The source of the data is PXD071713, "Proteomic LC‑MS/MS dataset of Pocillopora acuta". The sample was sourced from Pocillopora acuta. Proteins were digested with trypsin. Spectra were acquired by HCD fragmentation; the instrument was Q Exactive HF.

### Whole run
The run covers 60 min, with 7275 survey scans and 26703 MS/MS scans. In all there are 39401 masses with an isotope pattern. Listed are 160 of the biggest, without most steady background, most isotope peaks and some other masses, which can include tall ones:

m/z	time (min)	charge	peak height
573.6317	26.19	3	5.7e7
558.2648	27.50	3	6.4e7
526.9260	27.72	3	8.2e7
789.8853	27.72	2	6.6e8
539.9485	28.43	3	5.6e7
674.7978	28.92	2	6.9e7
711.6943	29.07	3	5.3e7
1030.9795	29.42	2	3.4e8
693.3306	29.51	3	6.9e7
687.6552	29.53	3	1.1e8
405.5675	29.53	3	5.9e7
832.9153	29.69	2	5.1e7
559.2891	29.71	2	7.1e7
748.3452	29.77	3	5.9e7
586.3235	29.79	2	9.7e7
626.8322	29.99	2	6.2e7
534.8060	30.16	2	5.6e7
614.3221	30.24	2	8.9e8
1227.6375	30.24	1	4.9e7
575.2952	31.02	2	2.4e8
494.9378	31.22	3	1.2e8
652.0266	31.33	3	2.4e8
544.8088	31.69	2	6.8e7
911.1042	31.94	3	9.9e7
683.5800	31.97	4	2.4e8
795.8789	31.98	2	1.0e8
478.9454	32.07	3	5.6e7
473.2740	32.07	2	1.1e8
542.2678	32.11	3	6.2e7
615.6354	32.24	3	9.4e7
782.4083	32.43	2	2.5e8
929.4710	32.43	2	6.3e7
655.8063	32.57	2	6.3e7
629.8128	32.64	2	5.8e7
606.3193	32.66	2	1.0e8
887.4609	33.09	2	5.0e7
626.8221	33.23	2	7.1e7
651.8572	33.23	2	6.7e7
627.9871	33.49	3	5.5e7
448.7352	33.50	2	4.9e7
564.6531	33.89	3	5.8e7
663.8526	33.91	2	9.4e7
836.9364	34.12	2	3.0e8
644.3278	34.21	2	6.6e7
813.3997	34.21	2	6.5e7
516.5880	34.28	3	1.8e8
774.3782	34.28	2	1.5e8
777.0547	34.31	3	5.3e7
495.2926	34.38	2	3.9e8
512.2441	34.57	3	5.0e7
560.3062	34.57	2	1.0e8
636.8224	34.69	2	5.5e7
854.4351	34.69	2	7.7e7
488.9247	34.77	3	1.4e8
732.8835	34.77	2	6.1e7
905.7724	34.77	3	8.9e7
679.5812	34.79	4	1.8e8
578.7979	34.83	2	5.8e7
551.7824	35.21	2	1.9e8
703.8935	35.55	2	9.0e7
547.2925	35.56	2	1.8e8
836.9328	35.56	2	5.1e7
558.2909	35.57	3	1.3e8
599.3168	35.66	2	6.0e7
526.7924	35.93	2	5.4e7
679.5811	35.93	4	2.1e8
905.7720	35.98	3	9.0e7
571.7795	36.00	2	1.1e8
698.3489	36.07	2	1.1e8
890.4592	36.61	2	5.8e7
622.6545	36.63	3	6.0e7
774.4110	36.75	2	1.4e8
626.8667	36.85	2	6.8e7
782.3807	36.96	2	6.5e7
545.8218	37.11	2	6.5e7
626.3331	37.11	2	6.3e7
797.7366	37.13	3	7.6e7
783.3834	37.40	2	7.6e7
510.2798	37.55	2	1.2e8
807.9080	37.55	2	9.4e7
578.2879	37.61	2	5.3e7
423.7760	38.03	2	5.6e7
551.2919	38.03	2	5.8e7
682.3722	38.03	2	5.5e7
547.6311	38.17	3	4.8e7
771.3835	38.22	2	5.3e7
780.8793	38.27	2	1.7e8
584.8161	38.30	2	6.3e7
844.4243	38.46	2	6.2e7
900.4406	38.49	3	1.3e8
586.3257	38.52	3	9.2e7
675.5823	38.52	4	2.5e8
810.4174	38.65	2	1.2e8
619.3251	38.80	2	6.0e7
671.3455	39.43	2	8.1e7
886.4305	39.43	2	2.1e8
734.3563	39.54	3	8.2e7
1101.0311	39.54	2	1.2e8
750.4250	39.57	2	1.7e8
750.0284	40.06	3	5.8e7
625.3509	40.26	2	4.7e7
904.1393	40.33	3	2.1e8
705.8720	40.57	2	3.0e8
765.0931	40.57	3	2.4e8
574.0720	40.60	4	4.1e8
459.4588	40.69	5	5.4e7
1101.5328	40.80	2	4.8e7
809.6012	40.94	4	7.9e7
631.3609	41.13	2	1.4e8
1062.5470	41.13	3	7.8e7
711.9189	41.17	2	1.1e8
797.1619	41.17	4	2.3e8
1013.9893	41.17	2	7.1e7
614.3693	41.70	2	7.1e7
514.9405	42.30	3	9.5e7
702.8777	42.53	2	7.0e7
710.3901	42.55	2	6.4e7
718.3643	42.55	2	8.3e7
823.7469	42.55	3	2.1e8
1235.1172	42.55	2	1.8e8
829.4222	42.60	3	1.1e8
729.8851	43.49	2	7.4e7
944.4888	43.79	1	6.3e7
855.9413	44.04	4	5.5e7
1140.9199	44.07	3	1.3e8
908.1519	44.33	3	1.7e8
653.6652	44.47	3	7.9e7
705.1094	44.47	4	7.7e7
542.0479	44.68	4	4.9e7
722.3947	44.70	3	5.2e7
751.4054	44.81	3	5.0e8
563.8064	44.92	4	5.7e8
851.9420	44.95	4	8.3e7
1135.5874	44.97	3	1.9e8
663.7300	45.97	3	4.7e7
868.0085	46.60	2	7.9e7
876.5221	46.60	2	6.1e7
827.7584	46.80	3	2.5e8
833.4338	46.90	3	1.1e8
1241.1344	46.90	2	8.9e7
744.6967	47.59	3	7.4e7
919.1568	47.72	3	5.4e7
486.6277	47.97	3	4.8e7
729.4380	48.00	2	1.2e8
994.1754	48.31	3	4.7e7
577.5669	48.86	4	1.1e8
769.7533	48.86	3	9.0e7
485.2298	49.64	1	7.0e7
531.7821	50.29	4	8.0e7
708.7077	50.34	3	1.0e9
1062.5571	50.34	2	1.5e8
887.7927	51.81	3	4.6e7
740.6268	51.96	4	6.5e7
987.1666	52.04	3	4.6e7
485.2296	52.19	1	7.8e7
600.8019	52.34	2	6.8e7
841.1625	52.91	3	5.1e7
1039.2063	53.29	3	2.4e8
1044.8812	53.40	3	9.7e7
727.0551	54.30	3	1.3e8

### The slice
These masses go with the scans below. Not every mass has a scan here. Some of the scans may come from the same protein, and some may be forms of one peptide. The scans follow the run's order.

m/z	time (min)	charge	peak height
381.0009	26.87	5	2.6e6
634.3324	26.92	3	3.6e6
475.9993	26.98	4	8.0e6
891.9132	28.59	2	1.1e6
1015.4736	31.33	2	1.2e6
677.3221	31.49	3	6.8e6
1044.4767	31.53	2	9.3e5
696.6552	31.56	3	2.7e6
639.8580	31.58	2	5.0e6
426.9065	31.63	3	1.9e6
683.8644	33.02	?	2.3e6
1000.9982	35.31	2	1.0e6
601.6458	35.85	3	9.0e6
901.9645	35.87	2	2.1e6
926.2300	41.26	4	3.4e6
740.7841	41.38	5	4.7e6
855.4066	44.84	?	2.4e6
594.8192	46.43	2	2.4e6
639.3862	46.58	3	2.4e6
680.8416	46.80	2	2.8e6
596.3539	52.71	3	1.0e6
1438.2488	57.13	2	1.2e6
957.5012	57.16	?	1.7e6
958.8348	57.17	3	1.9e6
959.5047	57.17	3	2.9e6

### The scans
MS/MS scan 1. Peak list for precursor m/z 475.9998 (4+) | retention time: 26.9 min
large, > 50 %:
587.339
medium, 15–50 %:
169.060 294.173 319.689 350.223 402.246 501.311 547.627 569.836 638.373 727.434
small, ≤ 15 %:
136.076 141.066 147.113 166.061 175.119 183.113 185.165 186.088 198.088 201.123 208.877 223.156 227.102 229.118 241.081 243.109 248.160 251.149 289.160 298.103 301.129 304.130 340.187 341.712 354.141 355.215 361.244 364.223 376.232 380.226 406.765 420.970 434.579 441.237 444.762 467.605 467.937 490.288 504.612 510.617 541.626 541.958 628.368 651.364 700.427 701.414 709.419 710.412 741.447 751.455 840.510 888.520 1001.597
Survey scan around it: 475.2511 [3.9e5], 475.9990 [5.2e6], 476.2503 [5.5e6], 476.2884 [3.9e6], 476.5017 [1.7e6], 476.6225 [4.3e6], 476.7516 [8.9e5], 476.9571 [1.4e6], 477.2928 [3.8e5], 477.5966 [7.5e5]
Candidates: {"EGGQEVYHLHIHVLGGR": 0.99}
Peak annotations: 136.076 -> imm. Y; 169.060 -> b2-H2O; 175.119 -> y1; 243.109 -> internal-GGQ; 289.160 -> y3; 319.689 -> y6²⁺; 354.141 -> b4-H2O; 376.232 -> y7²⁺; 380.226 -> y10³⁺; 402.246 -> y4; 434.579 -> y11³⁺; 444.762 -> y8²⁺; 467.605 -> y12³⁺; 501.311 -> y5; 510.617 -> y13³⁺; 569.836 -> y10²⁺; 638.373 -> y6; 651.364 -> y11²⁺; 751.455 -> y7; 888.520 -> y8; 1001.597 -> y9
Probably mixed in: KKLEEVIPELTK (3+, m/z 476.29): 147.113 -> y1; 248.160 -> y2; 361.244 -> y3; 490.288 -> y4; 587.339 -> y5; 628.368 -> b5; 700.427 -> y6; 727.434 -> b6

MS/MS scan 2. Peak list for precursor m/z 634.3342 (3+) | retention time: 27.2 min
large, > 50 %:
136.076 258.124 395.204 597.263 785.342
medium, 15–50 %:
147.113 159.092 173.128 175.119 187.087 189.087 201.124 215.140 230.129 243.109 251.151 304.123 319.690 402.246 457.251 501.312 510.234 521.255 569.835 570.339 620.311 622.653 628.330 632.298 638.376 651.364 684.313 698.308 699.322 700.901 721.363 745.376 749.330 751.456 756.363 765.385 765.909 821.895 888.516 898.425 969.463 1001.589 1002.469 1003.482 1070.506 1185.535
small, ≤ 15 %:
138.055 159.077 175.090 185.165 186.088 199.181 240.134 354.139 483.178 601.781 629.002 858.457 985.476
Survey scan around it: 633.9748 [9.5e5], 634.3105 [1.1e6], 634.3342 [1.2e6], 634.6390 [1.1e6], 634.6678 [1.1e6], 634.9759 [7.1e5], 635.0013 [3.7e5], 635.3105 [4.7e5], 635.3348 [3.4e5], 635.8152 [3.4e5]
The same neutral mass as scan 1, in a different charge state and at about the same time. Recurring here: that scan's y5, y6, y6²⁺, y7, y8, y9, y10²⁺ and y11²⁺.
Candidates: {"EGGQEVYHLHIHVLGGR": 0.90}
Peak annotations: 136.076 -> imm. Y; 159.077 -> a2; 175.119 -> y1; 243.109 -> internal-GGQ; 319.690 -> y6²⁺; 354.139 -> b4-H2O; 402.246 -> y4; 483.178 -> b5-H2O; 501.312 -> y5; 569.835 -> y10²⁺; 570.339 -> y10²⁺+i; 628.330 -> p-H2O³⁺; 638.376 -> y6; 651.364 -> y11²⁺; 700.901 -> y12²⁺; 751.456 -> y7; 888.516 -> y8; 1001.589 -> y9

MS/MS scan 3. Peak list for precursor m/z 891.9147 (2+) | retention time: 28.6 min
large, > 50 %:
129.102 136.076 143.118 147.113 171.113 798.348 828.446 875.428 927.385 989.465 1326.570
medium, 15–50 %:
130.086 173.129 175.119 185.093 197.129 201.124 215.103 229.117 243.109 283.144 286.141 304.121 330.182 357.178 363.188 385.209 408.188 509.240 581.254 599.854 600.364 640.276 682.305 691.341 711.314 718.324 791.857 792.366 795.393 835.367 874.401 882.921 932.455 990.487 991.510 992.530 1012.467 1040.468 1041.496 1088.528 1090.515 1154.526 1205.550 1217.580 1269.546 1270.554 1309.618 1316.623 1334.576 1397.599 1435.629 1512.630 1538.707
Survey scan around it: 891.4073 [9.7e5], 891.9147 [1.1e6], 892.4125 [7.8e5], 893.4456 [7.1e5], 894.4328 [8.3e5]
Candidates: {"LSFTEDTGHLTSMTDK": 0.99}
Peak annotations: 129.102 -> y1-H2O; 130.086 -> y1-NH3; 147.113 -> y1; 173.129 -> a2; 201.124 -> b2; 330.182 -> b3-H2O; 363.188 -> y3; 581.254 -> y5; 682.305 -> y6; 718.324 -> y13²⁺; 791.857 -> y14²⁺; 792.366 -> y14²⁺+i; 795.393 -> y7; 835.367 -> y15²⁺; 882.921 -> p-H2O²⁺; 932.455 -> y8; 989.465 -> y9; 1090.515 -> y10; 1205.550 -> y11; 1334.576 -> y12; 1435.629 -> y13

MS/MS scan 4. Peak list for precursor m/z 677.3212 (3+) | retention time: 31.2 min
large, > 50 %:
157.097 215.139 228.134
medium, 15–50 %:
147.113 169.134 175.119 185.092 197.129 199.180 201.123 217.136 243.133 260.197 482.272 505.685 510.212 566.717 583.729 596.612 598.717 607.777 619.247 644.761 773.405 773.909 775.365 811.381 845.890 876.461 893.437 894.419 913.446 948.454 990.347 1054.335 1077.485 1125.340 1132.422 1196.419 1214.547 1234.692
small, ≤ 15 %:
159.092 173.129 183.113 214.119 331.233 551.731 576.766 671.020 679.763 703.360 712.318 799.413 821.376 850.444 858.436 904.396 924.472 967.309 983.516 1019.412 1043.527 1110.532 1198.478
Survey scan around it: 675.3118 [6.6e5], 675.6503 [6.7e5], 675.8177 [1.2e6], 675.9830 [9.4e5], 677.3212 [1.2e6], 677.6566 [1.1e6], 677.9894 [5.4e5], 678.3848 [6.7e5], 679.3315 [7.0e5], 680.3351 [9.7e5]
Candidates: {"EIPSEFLHEDDQC[+57.0215]VAIK": 0.99}
Peak annotations: 147.113 -> y1; 215.139 -> a2; 243.133 -> b2; 260.197 -> y2; 331.233 -> y3; 596.612 -> y15³⁺; 607.777 -> y10²⁺; 845.890 -> y14²⁺; 894.419 -> y15²⁺; 1077.485 -> y9; 1214.547 -> y10

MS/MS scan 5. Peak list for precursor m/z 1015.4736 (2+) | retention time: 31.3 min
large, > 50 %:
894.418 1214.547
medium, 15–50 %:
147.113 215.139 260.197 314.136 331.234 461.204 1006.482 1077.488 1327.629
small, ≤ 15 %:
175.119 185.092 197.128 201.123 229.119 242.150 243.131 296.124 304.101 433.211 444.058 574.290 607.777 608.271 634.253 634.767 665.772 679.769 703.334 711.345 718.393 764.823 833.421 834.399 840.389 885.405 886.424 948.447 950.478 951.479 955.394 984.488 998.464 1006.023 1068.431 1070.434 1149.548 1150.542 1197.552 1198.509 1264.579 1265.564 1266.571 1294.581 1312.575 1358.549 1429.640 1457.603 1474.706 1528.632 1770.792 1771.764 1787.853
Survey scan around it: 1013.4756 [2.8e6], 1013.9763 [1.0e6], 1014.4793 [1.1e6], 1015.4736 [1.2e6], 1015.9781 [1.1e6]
The same neutral mass as scan 4, in a different charge state and at about the same time. The peaks in common include that scan's b2, y1, y2, y3, y9, y10, y10²⁺ and y15²⁺.
Candidates: {"EIPSEFLHEDDQC[+57.0215]VAIK": 0.90}
Peak annotations: 147.113 -> y1; 185.092 -> internal-PS; 215.139 -> a2; 243.131 -> b2; 260.197 -> y2; 296.124 -> internal-PSE-H2O; 314.136 -> internal-PSE; 331.234 -> y3; 461.204 -> internal-PSEF; 574.290 -> internal-PSEFL; 607.777 -> y10²⁺; 703.334 -> b6; 711.345 -> internal-PSEFLH; 718.393 -> y6; 833.421 -> y7; 885.405 -> y15-H2O²⁺; 894.418 -> y15²⁺; 948.447 -> y8; 1006.482 -> p-H2O²⁺; 1077.488 -> y9; 1197.552 -> b10; 1214.547 -> y10; 1312.575 -> b11; 1327.629 -> y11; 1474.706 -> y12

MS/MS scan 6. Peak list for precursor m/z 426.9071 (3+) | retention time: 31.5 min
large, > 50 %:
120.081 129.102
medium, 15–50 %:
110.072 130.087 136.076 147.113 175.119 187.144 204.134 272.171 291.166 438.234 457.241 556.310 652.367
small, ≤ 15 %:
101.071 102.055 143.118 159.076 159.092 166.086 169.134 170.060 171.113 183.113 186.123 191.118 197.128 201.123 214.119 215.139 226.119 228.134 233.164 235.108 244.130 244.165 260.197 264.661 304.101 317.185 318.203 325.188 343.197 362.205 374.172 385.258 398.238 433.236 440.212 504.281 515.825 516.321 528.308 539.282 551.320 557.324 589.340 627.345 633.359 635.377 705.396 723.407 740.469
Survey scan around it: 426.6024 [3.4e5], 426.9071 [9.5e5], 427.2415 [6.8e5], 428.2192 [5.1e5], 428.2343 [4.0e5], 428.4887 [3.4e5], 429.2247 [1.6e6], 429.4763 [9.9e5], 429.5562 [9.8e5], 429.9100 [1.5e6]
Candidates: {"DKVNVATLFSGK": 0.99}
Peak annotations: 120.081 -> imm. F; 129.102 -> y1-H2O; 130.087 -> y1-NH3; 143.118 -> internal-VA-CO; 147.113 -> y1; 171.113 -> internal-VA; 186.123 -> y2-H2O; 187.144 -> internal-TL-CO; 197.128 -> internal-TL-H2O; 204.134 -> y2; 214.119 -> internal-VN; 215.139 -> internal-TL; 226.119 -> b2-H2O; 235.108 -> internal-FS; 244.130 -> b2; 291.166 -> y3; 325.188 -> b3-H2O; 343.197 -> b3; 362.205 -> y7²⁺; 438.234 -> y4; 440.212 -> b4-NH3; 457.241 -> b4; 539.282 -> b5-NH3; 551.320 -> y5; 556.310 -> b5; 627.345 -> b6; 652.367 -> y6; 705.396 -> y7-H2O; 723.407 -> y7

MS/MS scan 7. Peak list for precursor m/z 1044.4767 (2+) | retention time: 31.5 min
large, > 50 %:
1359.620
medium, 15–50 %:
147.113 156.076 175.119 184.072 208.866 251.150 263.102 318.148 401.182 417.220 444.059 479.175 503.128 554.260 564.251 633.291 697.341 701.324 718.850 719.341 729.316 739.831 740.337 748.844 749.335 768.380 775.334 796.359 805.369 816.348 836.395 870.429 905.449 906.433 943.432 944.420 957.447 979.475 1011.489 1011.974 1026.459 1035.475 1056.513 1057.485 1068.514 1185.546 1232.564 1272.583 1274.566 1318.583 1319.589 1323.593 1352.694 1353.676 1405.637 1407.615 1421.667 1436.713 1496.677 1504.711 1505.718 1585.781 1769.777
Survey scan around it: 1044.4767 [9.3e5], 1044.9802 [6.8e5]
Candidates: {"FDTDIHSSELFYTDANGR": 0.90}
Peak annotations: 175.119 -> y1; 251.150 -> internal-IH; 263.102 -> b2; 417.220 -> y4; 479.175 -> b4; 564.251 -> b10-H2O²⁺; 633.291 -> y6; 701.324 -> a6; 729.316 -> b6; 739.831 -> y13-H2O²⁺; 740.337 -> y13-NH3²⁺; 748.844 -> y13²⁺; 796.359 -> y7; 805.369 -> y14²⁺; 816.348 -> b7; 943.432 -> y8; 1035.475 -> p-H2O²⁺; 1056.513 -> y9; 1185.546 -> y10; 1272.583 -> y11; 1274.566 -> b11-H2O; 1359.620 -> y12; 1496.677 -> y13
Probably mixed in: AVM[+15.9949]TYVSSYYHAFTSSQK (2+, m/z 1043.48): 147.113 -> y1; 318.148 -> b3; 905.449 -> y8; 1068.514 -> y9; 1318.583 -> b11; 1405.637 -> y12; 1504.711 -> y13

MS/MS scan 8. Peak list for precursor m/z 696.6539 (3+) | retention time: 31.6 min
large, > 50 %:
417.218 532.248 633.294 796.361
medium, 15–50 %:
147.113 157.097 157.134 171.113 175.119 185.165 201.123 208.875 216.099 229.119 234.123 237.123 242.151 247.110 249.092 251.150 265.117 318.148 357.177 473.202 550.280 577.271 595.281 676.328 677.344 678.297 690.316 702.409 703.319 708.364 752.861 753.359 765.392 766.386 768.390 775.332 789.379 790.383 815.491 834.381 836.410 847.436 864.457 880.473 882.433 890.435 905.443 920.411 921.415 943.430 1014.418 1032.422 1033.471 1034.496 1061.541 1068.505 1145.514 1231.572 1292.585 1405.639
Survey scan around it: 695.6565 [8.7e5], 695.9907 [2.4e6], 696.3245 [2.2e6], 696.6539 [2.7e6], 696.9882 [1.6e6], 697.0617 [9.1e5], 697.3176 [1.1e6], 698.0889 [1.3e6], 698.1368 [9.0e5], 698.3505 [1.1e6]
Same neutral mass as scan 7, at another charge and at about the same time. The peaks in common include that scan's y1, y4, y6, y7 and y8.
Candidates: {"FDTDIHSSELFYTDANGR": 0.90}
Peak annotations: 175.119 -> y1; 417.218 -> y4; 532.248 -> y5; 633.294 -> y6; 796.361 -> y7; 943.430 -> y8; 1014.418 -> b9-H2O; 1032.422 -> b9; 1145.514 -> b10; 1292.585 -> b11

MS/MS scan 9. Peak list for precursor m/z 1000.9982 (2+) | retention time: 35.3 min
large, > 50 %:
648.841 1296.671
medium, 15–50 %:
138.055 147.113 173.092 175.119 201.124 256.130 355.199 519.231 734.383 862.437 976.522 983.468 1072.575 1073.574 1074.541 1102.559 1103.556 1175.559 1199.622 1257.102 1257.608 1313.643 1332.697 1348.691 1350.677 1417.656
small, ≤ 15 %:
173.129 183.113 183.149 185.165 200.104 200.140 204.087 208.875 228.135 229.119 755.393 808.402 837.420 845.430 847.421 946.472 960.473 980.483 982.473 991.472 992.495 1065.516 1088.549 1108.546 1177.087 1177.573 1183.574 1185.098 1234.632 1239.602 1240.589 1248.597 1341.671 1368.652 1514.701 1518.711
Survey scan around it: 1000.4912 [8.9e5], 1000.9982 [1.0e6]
Candidates: {"LAEDAGFPPGVVNTIPC[+57.0215]SR picked at isotope +1": 0.90}
Peak annotations: 175.119 -> y1; 519.231 -> y4; 648.841 -> y12²⁺; 847.421 -> y7; 946.472 -> y8; 1102.559 -> y10; 1103.556 -> y10+i; 1199.622 -> y11; 1296.671 -> y12; 1350.677 -> b14-H2O; 1368.652 -> b14

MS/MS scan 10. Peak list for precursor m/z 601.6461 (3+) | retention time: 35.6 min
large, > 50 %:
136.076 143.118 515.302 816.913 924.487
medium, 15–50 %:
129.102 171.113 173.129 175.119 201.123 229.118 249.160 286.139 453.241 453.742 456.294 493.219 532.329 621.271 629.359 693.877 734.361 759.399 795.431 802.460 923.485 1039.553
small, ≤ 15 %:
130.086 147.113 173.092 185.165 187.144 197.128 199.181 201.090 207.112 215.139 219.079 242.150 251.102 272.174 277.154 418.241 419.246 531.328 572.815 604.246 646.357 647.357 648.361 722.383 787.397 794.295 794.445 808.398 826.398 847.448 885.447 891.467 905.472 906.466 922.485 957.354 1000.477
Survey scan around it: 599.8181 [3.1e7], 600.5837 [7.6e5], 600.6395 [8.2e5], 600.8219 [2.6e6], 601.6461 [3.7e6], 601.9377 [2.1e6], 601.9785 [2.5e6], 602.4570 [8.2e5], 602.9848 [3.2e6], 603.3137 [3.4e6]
Candidates: {"AVDMELDARPFLGNVR": 0.99}
Peak annotations: 143.118 -> a2; 171.113 -> b2; 175.119 -> y1; 286.139 -> b3; 515.302 -> y9²⁺; 572.815 -> y10²⁺; 629.359 -> y11²⁺; 693.877 -> y12²⁺; 759.399 -> y13²⁺; 802.460 -> y7; 808.398 -> y14-NH3²⁺; 816.913 -> y14²⁺

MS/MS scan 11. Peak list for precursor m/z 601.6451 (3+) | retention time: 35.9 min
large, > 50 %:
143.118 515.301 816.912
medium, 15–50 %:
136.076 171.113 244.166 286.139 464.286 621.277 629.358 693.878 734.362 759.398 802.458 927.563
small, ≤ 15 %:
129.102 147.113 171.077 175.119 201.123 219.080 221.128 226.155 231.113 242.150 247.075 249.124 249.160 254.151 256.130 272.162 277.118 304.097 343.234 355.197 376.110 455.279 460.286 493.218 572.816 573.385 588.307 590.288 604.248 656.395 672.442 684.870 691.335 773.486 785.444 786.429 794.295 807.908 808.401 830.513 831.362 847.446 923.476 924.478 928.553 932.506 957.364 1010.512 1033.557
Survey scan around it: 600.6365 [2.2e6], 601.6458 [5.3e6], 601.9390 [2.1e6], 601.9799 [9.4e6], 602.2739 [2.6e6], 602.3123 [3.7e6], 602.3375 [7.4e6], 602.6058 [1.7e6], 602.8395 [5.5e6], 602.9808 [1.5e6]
The same precursor as scan 10 and at about the same time. Shared peaks include scan 10's y1, y7, y9²⁺, y10²⁺, y11²⁺, y12²⁺, y13²⁺ and y14²⁺.
Candidates: {"AVDMELDARPFLGNVR": 0.99}
Peak annotations: 143.118 -> a2; 171.113 -> b2; 175.119 -> y1; 219.080 -> internal-DM-CO; 247.075 -> internal-DM; 286.139 -> b3; 515.301 -> y9²⁺; 572.816 -> y10²⁺; 629.358 -> y11²⁺; 684.870 -> y12-H2O²⁺; 693.878 -> y12²⁺; 759.398 -> y13²⁺; 802.458 -> y7; 807.908 -> y14-H2O²⁺; 808.401 -> y14-NH3²⁺; 816.912 -> y14²⁺
Probably mixed in: GITFEDVVVPK (2+, m/z 602.34): 147.113 -> y1; 244.166 -> y2; 272.162 -> b3; 343.234 -> y3; 656.395 -> y6; 785.444 -> y7; 932.506 -> y8; 1033.557 -> y9

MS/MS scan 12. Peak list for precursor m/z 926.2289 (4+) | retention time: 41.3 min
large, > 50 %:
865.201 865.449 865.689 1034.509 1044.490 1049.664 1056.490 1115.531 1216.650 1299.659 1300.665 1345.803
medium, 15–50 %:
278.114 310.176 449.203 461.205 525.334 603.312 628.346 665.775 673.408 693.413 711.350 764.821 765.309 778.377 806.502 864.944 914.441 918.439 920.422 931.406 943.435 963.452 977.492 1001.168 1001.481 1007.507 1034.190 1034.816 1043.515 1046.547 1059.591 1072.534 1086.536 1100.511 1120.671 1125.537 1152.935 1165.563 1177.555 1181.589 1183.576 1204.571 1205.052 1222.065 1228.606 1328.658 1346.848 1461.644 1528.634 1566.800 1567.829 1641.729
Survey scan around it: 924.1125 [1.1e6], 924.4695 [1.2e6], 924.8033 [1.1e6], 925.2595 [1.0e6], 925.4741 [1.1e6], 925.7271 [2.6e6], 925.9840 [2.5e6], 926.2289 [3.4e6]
Candidates: {"EIPSEFLHEDDQC[+57.0215]VAIKDINPQAPVHFLVIPK picked at isotope +3": 0.55}
Peak annotations: 525.334 -> y9²⁺; 673.408 -> y12²⁺; 1049.664 -> y9; 1120.671 -> y10; 1152.935 -> y30³⁺; 1177.555 -> b20²⁺; 1300.665 -> y23-NH3²⁺; 1345.803 -> y12

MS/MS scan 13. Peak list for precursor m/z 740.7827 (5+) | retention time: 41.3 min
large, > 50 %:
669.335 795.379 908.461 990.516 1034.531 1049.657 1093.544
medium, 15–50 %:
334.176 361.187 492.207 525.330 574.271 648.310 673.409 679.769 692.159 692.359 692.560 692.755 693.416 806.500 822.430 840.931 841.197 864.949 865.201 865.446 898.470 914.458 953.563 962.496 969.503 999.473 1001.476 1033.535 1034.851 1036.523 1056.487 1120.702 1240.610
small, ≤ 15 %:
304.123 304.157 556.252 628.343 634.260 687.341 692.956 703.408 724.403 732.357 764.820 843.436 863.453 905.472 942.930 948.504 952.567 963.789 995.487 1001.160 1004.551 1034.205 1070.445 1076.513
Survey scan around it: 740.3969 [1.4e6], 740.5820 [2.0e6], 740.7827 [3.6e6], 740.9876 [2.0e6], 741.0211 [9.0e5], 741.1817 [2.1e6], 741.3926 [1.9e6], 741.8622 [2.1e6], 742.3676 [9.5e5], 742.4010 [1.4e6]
Candidates: {"EIPSEFLHEDDQC[+57.0215]VAIKDINPQAPVHFLVIPK picked at isotope +1": 0.50, "EIPSEFLHEDDQC[+57.0215]VAIKDIN[+0.9840]PQAPVHFLVIPK": 0.05}
Peak annotations (best match): 525.330 -> y9²⁺; 556.252 -> b5; 673.409 -> y12²⁺; 692.159 -> y30⁵⁺; 692.359 -> y30⁵⁺+i; 692.560 -> y30⁵⁺+2i; 692.755 -> y30⁵⁺+3i; 1049.657 -> y9; 1120.702 -> y10

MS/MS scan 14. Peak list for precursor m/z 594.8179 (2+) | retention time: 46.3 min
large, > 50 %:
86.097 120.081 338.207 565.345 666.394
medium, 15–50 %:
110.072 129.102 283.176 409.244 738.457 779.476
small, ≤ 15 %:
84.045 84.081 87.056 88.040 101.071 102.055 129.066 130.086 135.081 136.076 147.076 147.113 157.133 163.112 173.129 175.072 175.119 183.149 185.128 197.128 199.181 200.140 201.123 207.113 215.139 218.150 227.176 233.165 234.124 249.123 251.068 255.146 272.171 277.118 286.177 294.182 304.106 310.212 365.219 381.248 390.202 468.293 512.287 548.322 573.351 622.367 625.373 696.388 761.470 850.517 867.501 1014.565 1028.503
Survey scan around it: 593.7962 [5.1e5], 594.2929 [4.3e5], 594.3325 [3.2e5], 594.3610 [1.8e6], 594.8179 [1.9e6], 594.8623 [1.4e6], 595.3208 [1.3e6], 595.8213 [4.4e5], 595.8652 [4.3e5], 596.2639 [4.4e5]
Candidates: {"SSFELIFFAK": 0.99}
Peak annotations: 84.045 -> imm. E-H2O; 84.081 -> imm. K-NH3; 86.097 -> imm. L/I; 102.055 -> imm. E; 120.081 -> imm. F; 129.102 -> y1-H2O; 130.086 -> y1-NH3; 147.076 -> a2; 147.113 -> y1; 175.072 -> b2; 200.140 -> y2-H2O; 201.123 -> y2-NH3; 218.150 -> y2; 365.219 -> y3; 390.202 -> internal-FEL; 512.287 -> y4; 625.373 -> y5; 738.457 -> y6; 867.501 -> y7; 1014.565 -> y8

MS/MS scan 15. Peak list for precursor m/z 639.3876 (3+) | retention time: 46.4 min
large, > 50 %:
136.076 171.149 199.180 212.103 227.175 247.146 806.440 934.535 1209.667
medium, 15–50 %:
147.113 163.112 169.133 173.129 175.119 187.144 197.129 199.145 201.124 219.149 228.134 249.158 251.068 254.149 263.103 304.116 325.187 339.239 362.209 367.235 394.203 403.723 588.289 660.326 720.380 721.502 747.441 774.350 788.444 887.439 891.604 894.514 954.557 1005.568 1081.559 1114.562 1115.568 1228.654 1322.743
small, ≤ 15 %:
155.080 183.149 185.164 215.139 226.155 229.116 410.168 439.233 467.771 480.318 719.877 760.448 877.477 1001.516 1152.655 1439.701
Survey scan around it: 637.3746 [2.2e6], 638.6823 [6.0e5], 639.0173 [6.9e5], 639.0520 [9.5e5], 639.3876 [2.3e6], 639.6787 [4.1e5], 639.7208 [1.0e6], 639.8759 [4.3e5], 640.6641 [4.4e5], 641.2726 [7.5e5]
Candidates: {"LLLGPVLGFAPNSLTFKK picked at isotope +1": 0.90}
Peak annotations: 147.113 -> y1; 199.180 -> a2; 227.175 -> b2; 254.149 -> internal-GPV; 362.209 -> internal-LTF; 367.235 -> internal-LGPV; 467.771 -> y8²⁺; 788.444 -> y15²⁺; 934.535 -> y8; 1005.568 -> y9; 1209.667 -> y11; 1322.743 -> y12

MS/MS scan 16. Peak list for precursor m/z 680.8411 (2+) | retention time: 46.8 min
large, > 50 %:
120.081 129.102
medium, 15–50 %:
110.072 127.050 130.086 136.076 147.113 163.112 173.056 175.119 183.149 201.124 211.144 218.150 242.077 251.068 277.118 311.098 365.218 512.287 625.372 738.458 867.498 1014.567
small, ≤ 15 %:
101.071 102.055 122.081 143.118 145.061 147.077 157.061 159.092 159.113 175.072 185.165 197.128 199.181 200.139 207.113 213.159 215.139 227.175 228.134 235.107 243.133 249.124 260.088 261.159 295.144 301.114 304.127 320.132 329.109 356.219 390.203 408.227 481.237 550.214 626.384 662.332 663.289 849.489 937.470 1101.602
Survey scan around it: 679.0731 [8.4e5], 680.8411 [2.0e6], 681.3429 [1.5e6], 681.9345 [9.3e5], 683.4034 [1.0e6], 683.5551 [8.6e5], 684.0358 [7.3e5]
Against scan 14, the neutral mass is about 172.05 Da heavier. Shared peaks include that scan's y1, y2, y3, y4, y5, y6, y7 and y8.
Candidates: {"GDSSFELIFFAK": 0.99}
Peak annotations: 102.055 -> imm. E; 120.081 -> imm. F; 129.102 -> y1-H2O; 130.086 -> y1-NH3; 145.061 -> a2; 147.077 -> internal-SS-CO; 147.113 -> y1; 157.061 -> internal-SS-H2O; 173.056 -> b2; 175.072 -> internal-SS; 199.181 -> internal-LI-CO; 200.139 -> y2-H2O; 201.124 -> y2-NH3; 207.113 -> internal-SF-CO; 215.139 -> internal-EL-CO; 218.150 -> y2; 227.175 -> internal-LI; 235.107 -> internal-SF; 242.077 -> b3-H2O; 243.133 -> internal-EL; 249.124 -> internal-FE-CO; 260.088 -> b3; 261.159 -> internal-IF; 277.118 -> internal-FE; 295.144 -> internal-FF; 329.109 -> b4-H2O; 356.219 -> internal-ELI; 365.218 -> y3; 390.203 -> internal-FEL; 408.227 -> internal-IFF; 512.287 -> y4; 625.372 -> y5; 738.458 -> y6; 849.489 -> y7-H2O; 867.498 -> y7; 1014.567 -> y8; 1101.602 -> y9

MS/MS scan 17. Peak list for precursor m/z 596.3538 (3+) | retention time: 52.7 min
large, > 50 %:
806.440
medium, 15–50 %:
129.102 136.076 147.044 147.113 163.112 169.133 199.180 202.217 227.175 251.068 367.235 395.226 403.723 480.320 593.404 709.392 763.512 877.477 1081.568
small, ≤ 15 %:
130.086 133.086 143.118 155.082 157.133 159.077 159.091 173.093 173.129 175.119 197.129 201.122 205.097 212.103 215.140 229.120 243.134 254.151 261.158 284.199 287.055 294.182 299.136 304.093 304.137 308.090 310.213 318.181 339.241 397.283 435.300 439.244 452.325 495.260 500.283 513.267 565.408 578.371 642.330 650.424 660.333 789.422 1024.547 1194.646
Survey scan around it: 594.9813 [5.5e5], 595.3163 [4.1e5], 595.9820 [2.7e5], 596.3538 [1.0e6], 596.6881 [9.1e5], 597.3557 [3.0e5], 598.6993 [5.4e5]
Candidates: {"LLLGPVLGFAPNSLTFK": 0.99}
Peak annotations: 129.102 -> y1-H2O; 130.086 -> y1-NH3; 147.113 -> y1; 155.082 -> internal-GP; 169.133 -> internal-PV-CO; 173.129 -> internal-SL-CO; 197.129 -> internal-PV; 199.180 -> a2; 201.122 -> internal-SL; 205.097 -> internal-GF; 212.103 -> internal-PN; 215.140 -> internal-LT; 227.175 -> b2; 254.151 -> internal-GPV; 284.199 -> internal-LLG; 294.182 -> y2; 299.136 -> internal-PNS; 310.213 -> internal-PVL; 318.181 -> internal-LGF; 367.235 -> internal-LGPV; 395.226 -> y3; 397.283 -> b4; 403.723 -> y7²⁺; 439.244 -> y8²⁺; 513.267 -> internal-PNSLT; 565.408 -> a6; 593.404 -> b6; 660.333 -> internal-PNSLTF; 709.392 -> y6; 763.512 -> b8; 789.422 -> y7-NH3; 806.440 -> y7; 877.477 -> y8; 1024.547 -> y9; 1081.568 -> y10; 1194.646 -> y11

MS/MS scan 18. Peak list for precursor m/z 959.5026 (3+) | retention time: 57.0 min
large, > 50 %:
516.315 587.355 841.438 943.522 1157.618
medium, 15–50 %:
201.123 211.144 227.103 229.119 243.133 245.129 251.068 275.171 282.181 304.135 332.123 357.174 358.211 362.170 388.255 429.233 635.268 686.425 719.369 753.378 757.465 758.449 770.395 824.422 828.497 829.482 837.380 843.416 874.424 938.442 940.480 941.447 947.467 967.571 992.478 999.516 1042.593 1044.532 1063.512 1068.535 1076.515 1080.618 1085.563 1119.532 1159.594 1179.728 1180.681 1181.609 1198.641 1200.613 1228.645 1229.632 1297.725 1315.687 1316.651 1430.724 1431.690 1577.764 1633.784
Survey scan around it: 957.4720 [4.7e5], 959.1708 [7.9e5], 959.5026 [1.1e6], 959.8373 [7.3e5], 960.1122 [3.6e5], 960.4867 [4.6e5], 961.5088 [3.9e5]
Candidates: {"VSLELGGNAPFIVFDSADVDAAVAGALGAK picked at isotope +2": 0.99}
Peak annotations: 201.123 -> y2-NH3; 243.133 -> internal-LE; 245.129 -> internal-PF; 275.171 -> y3; 282.181 -> b3-H2O; 357.174 -> internal-ELGG; 358.211 -> internal-PFI; 362.170 -> internal-VFD; 388.255 -> y4; 429.233 -> b4; 516.315 -> y6; 587.355 -> y7; 686.425 -> y8; 753.378 -> b8-NH3; 757.465 -> y9; 770.395 -> b8; 824.422 -> b9-NH3; 828.497 -> y10; 841.438 -> b9; 943.522 -> y11; 1042.593 -> y12; 1044.532 -> y22-NH3²⁺; 1068.535 -> b11-NH3; 1085.563 -> b11; 1157.618 -> y13; 1181.609 -> b12-NH3; 1198.641 -> b12; 1228.645 -> y14; 1297.725 -> b13; 1315.687 -> y15; 1430.724 -> y16; 1577.764 -> y17

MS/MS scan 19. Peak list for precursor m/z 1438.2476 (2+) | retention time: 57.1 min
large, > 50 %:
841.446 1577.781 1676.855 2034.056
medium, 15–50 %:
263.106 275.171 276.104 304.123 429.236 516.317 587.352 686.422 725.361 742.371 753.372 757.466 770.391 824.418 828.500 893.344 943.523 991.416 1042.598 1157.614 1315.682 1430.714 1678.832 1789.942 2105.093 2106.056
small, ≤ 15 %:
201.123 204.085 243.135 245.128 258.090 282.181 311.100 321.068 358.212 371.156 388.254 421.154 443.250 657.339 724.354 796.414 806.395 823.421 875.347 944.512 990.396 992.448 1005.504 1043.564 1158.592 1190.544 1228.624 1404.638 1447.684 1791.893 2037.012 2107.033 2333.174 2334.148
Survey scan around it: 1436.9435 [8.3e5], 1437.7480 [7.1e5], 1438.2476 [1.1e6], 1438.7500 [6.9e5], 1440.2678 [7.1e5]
Candidates: {"VSLELGGNAPFIVFDSADVDAAVAGALGAK picked at isotope +1": 0.99}
Peak annotations: 201.123 -> y2-NH3; 243.135 -> internal-LE; 245.128 -> internal-PF; 275.171 -> y3; 282.181 -> b3-H2O; 358.212 -> internal-PFI; 388.254 -> y4; 429.236 -> b4; 443.250 -> internal-SLEL; 516.317 -> y6; 587.352 -> y7; 686.422 -> y8; 753.372 -> b8-NH3; 757.466 -> y9; 770.391 -> b8; 823.421 -> b9-H2O; 824.418 -> b9-NH3; 828.500 -> y10; 841.446 -> b9; 943.523 -> y11; 1042.598 -> y12; 1157.614 -> y13; 1158.592 -> y25-NH3²⁺; 1315.682 -> y15; 1430.714 -> y16; 1577.781 -> y17; 1676.855 -> y18; 1789.942 -> y19; 2034.056 -> y21; 2105.093 -> y22; 2333.174 -> y25

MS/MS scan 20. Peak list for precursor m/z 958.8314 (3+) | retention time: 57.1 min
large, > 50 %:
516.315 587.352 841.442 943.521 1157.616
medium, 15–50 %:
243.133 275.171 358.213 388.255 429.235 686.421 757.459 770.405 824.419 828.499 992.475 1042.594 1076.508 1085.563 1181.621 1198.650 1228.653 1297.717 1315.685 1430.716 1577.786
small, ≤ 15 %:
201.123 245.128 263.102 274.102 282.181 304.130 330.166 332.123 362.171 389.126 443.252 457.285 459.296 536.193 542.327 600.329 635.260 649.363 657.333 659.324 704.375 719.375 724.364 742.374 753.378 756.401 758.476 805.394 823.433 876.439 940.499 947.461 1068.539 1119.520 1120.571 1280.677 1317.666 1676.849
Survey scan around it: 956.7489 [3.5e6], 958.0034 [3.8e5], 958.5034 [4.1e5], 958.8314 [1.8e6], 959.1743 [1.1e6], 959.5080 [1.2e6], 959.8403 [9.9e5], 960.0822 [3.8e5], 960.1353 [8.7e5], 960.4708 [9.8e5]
Candidates: {"VSLELGGNAPFIVFDSADVDAAVAGALGAK": 0.99}
Peak annotations: 201.123 -> y2-NH3; 243.133 -> internal-LE; 245.128 -> internal-PF; 263.102 -> internal-FD; 274.102 -> internal-DSA; 275.171 -> y3; 282.181 -> b3-H2O; 330.166 -> internal-SLE; 358.213 -> internal-PFI; 362.171 -> internal-VFD; 388.255 -> y4; 429.235 -> b4; 443.252 -> internal-SLEL; 457.285 -> internal-PFIV; 459.296 -> y5; 516.315 -> y6; 587.352 -> y7; 686.421 -> y8; 719.375 -> internal-PFIVFD; 753.378 -> b8-NH3; 757.459 -> y9; 770.405 -> b8; 823.433 -> b9-H2O; 824.419 -> b9-NH3; 828.499 -> y10; 841.442 -> b9; 943.521 -> y11; 1042.594 -> y12; 1068.539 -> b11-NH3; 1085.563 -> b11; 1157.616 -> y13; 1181.621 -> b12-NH3; 1198.650 -> b12; 1228.653 -> y14; 1297.717 -> b13; 1315.685 -> y15; 1430.716 -> y16; 1577.786 -> y17; 1676.849 -> y18

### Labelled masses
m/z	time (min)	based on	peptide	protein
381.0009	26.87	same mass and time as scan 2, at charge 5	EGGQEVYHLHIHVLGGR	HIT domain-containing protein (A0AAU9W069)
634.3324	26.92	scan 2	EGGQEVYHLHIHVLGGR	HIT domain-containing protein (A0AAU9W069)
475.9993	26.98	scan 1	EGGQEVYHLHIHVLGGR	HIT domain-containing protein (A0AAU9W069)
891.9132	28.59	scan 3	LSFTEDTGHLTSMTDK	alpha-mannosidase (A0A3M6TF25)
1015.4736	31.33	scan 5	EIPSEFLHEDDQC[+57.0215]VAIK	HIT domain-containing protein (A0AAU9W069)
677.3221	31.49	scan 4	EIPSEFLHEDDQC[+57.0215]VAIK	HIT domain-containing protein (A0AAU9W069)
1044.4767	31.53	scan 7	FDTDIHSSELFYTDANGR	alpha-mannosidase (A0A3M6TF25)
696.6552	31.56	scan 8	FDTDIHSSELFYTDANGR	alpha-mannosidase (A0A3M6TF25)
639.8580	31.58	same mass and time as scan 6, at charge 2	DKVNVATLFSGK	Peroxiredoxin-5 (A0A3M6UXS5)
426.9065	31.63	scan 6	DKVNVATLFSGK	Peroxiredoxin-5 (A0A3M6UXS5)
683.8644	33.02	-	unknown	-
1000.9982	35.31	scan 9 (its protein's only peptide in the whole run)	LAEDAGFPPGVVNTIPC[+57.0215]SR picked at isotope +1	Succinate-semialdehyde dehydrogenase (A0AAU9X4X9) (rests on one peptide)
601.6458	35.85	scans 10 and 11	AVDMELDARPFLGNVR	Peroxiredoxin-5 (A0A3M6UXS5)
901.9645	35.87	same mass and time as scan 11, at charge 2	AVDMELDARPFLGNVR	Peroxiredoxin-5 (A0A3M6UXS5)
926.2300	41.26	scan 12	EIPSEFLHEDDQC[+57.0215]VAIKDINPQAPVHFLVIPK picked at isotope +3 (uncertain)	HIT domain-containing protein (A0AAU9W069), if the peptide is right
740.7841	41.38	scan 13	EIPSEFLHEDDQC[+57.0215]VAIKDINPQAPVHFLVIPK picked at isotope +1 (only a guess)	HIT domain-containing protein (A0AAU9W069), if the peptide is right
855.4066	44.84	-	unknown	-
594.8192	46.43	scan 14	SSFELIFFAK	alpha-mannosidase (A0A3M6TF25)
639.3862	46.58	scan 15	LLLGPVLGFAPNSLTFKK picked at isotope +1	alpha-mannosidase (A0A3M6TF25)
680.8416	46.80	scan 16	GDSSFELIFFAK	alpha-mannosidase (A0A3M6TF25)
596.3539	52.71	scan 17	LLLGPVLGFAPNSLTFK	alpha-mannosidase (A0A3M6TF25)
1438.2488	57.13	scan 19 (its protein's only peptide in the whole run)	VSLELGGNAPFIVFDSADVDAAVAGALGAK picked at isotope +1	Succinate-semialdehyde dehydrogenase (A0AAU9X4X9) (rests on one peptide)
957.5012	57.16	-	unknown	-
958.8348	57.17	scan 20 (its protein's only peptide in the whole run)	VSLELGGNAPFIVFDSADVDAAVAGALGAK	Succinate-semialdehyde dehydrogenase (A0AAU9X4X9) (rests on one peptide)
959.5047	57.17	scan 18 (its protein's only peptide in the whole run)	VSLELGGNAPFIVFDSADVDAAVAGALGAK picked at isotope +2	Succinate-semialdehyde dehydrogenase (A0AAU9X4X9) (rests on one peptide)

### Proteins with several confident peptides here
- Scans 1, 2, 4 and 5: 2 peptides of HIT domain-containing protein (PMEA_00021942, A0AAU9W069, Pocillopora meandrina). These scans cover residues 15-31 and 92-108 of its 115 residues. Scans 12 and 13 may belong here too.
- Scans 3, 7, 8, 14, 15, 16 and 17: 6 peptides of alpha-mannosidase (pdam_00016808, A0A3M6TF25, Pocillopora damicornis). These scans cover residues 839-850, 896-911, 1015-1032 and 1148-1165 of its 1304 residues.
- Scans 6, 10 and 11: 2 peptides of Peroxiredoxin-5 (pdam_00020644, A0A3M6UXS5, Pocillopora damicornis). These scans cover residues 47-58 and 263-278 of its 315 residues.
- Scans 9, 18, 19 and 20: 2 peptides of Succinate-semialdehyde dehydrogenase (PMEA_00017777, A0AAU9X4X9, Pocillopora meandrina). These scans cover residues 220-238 and 280-309 of its 516 residues.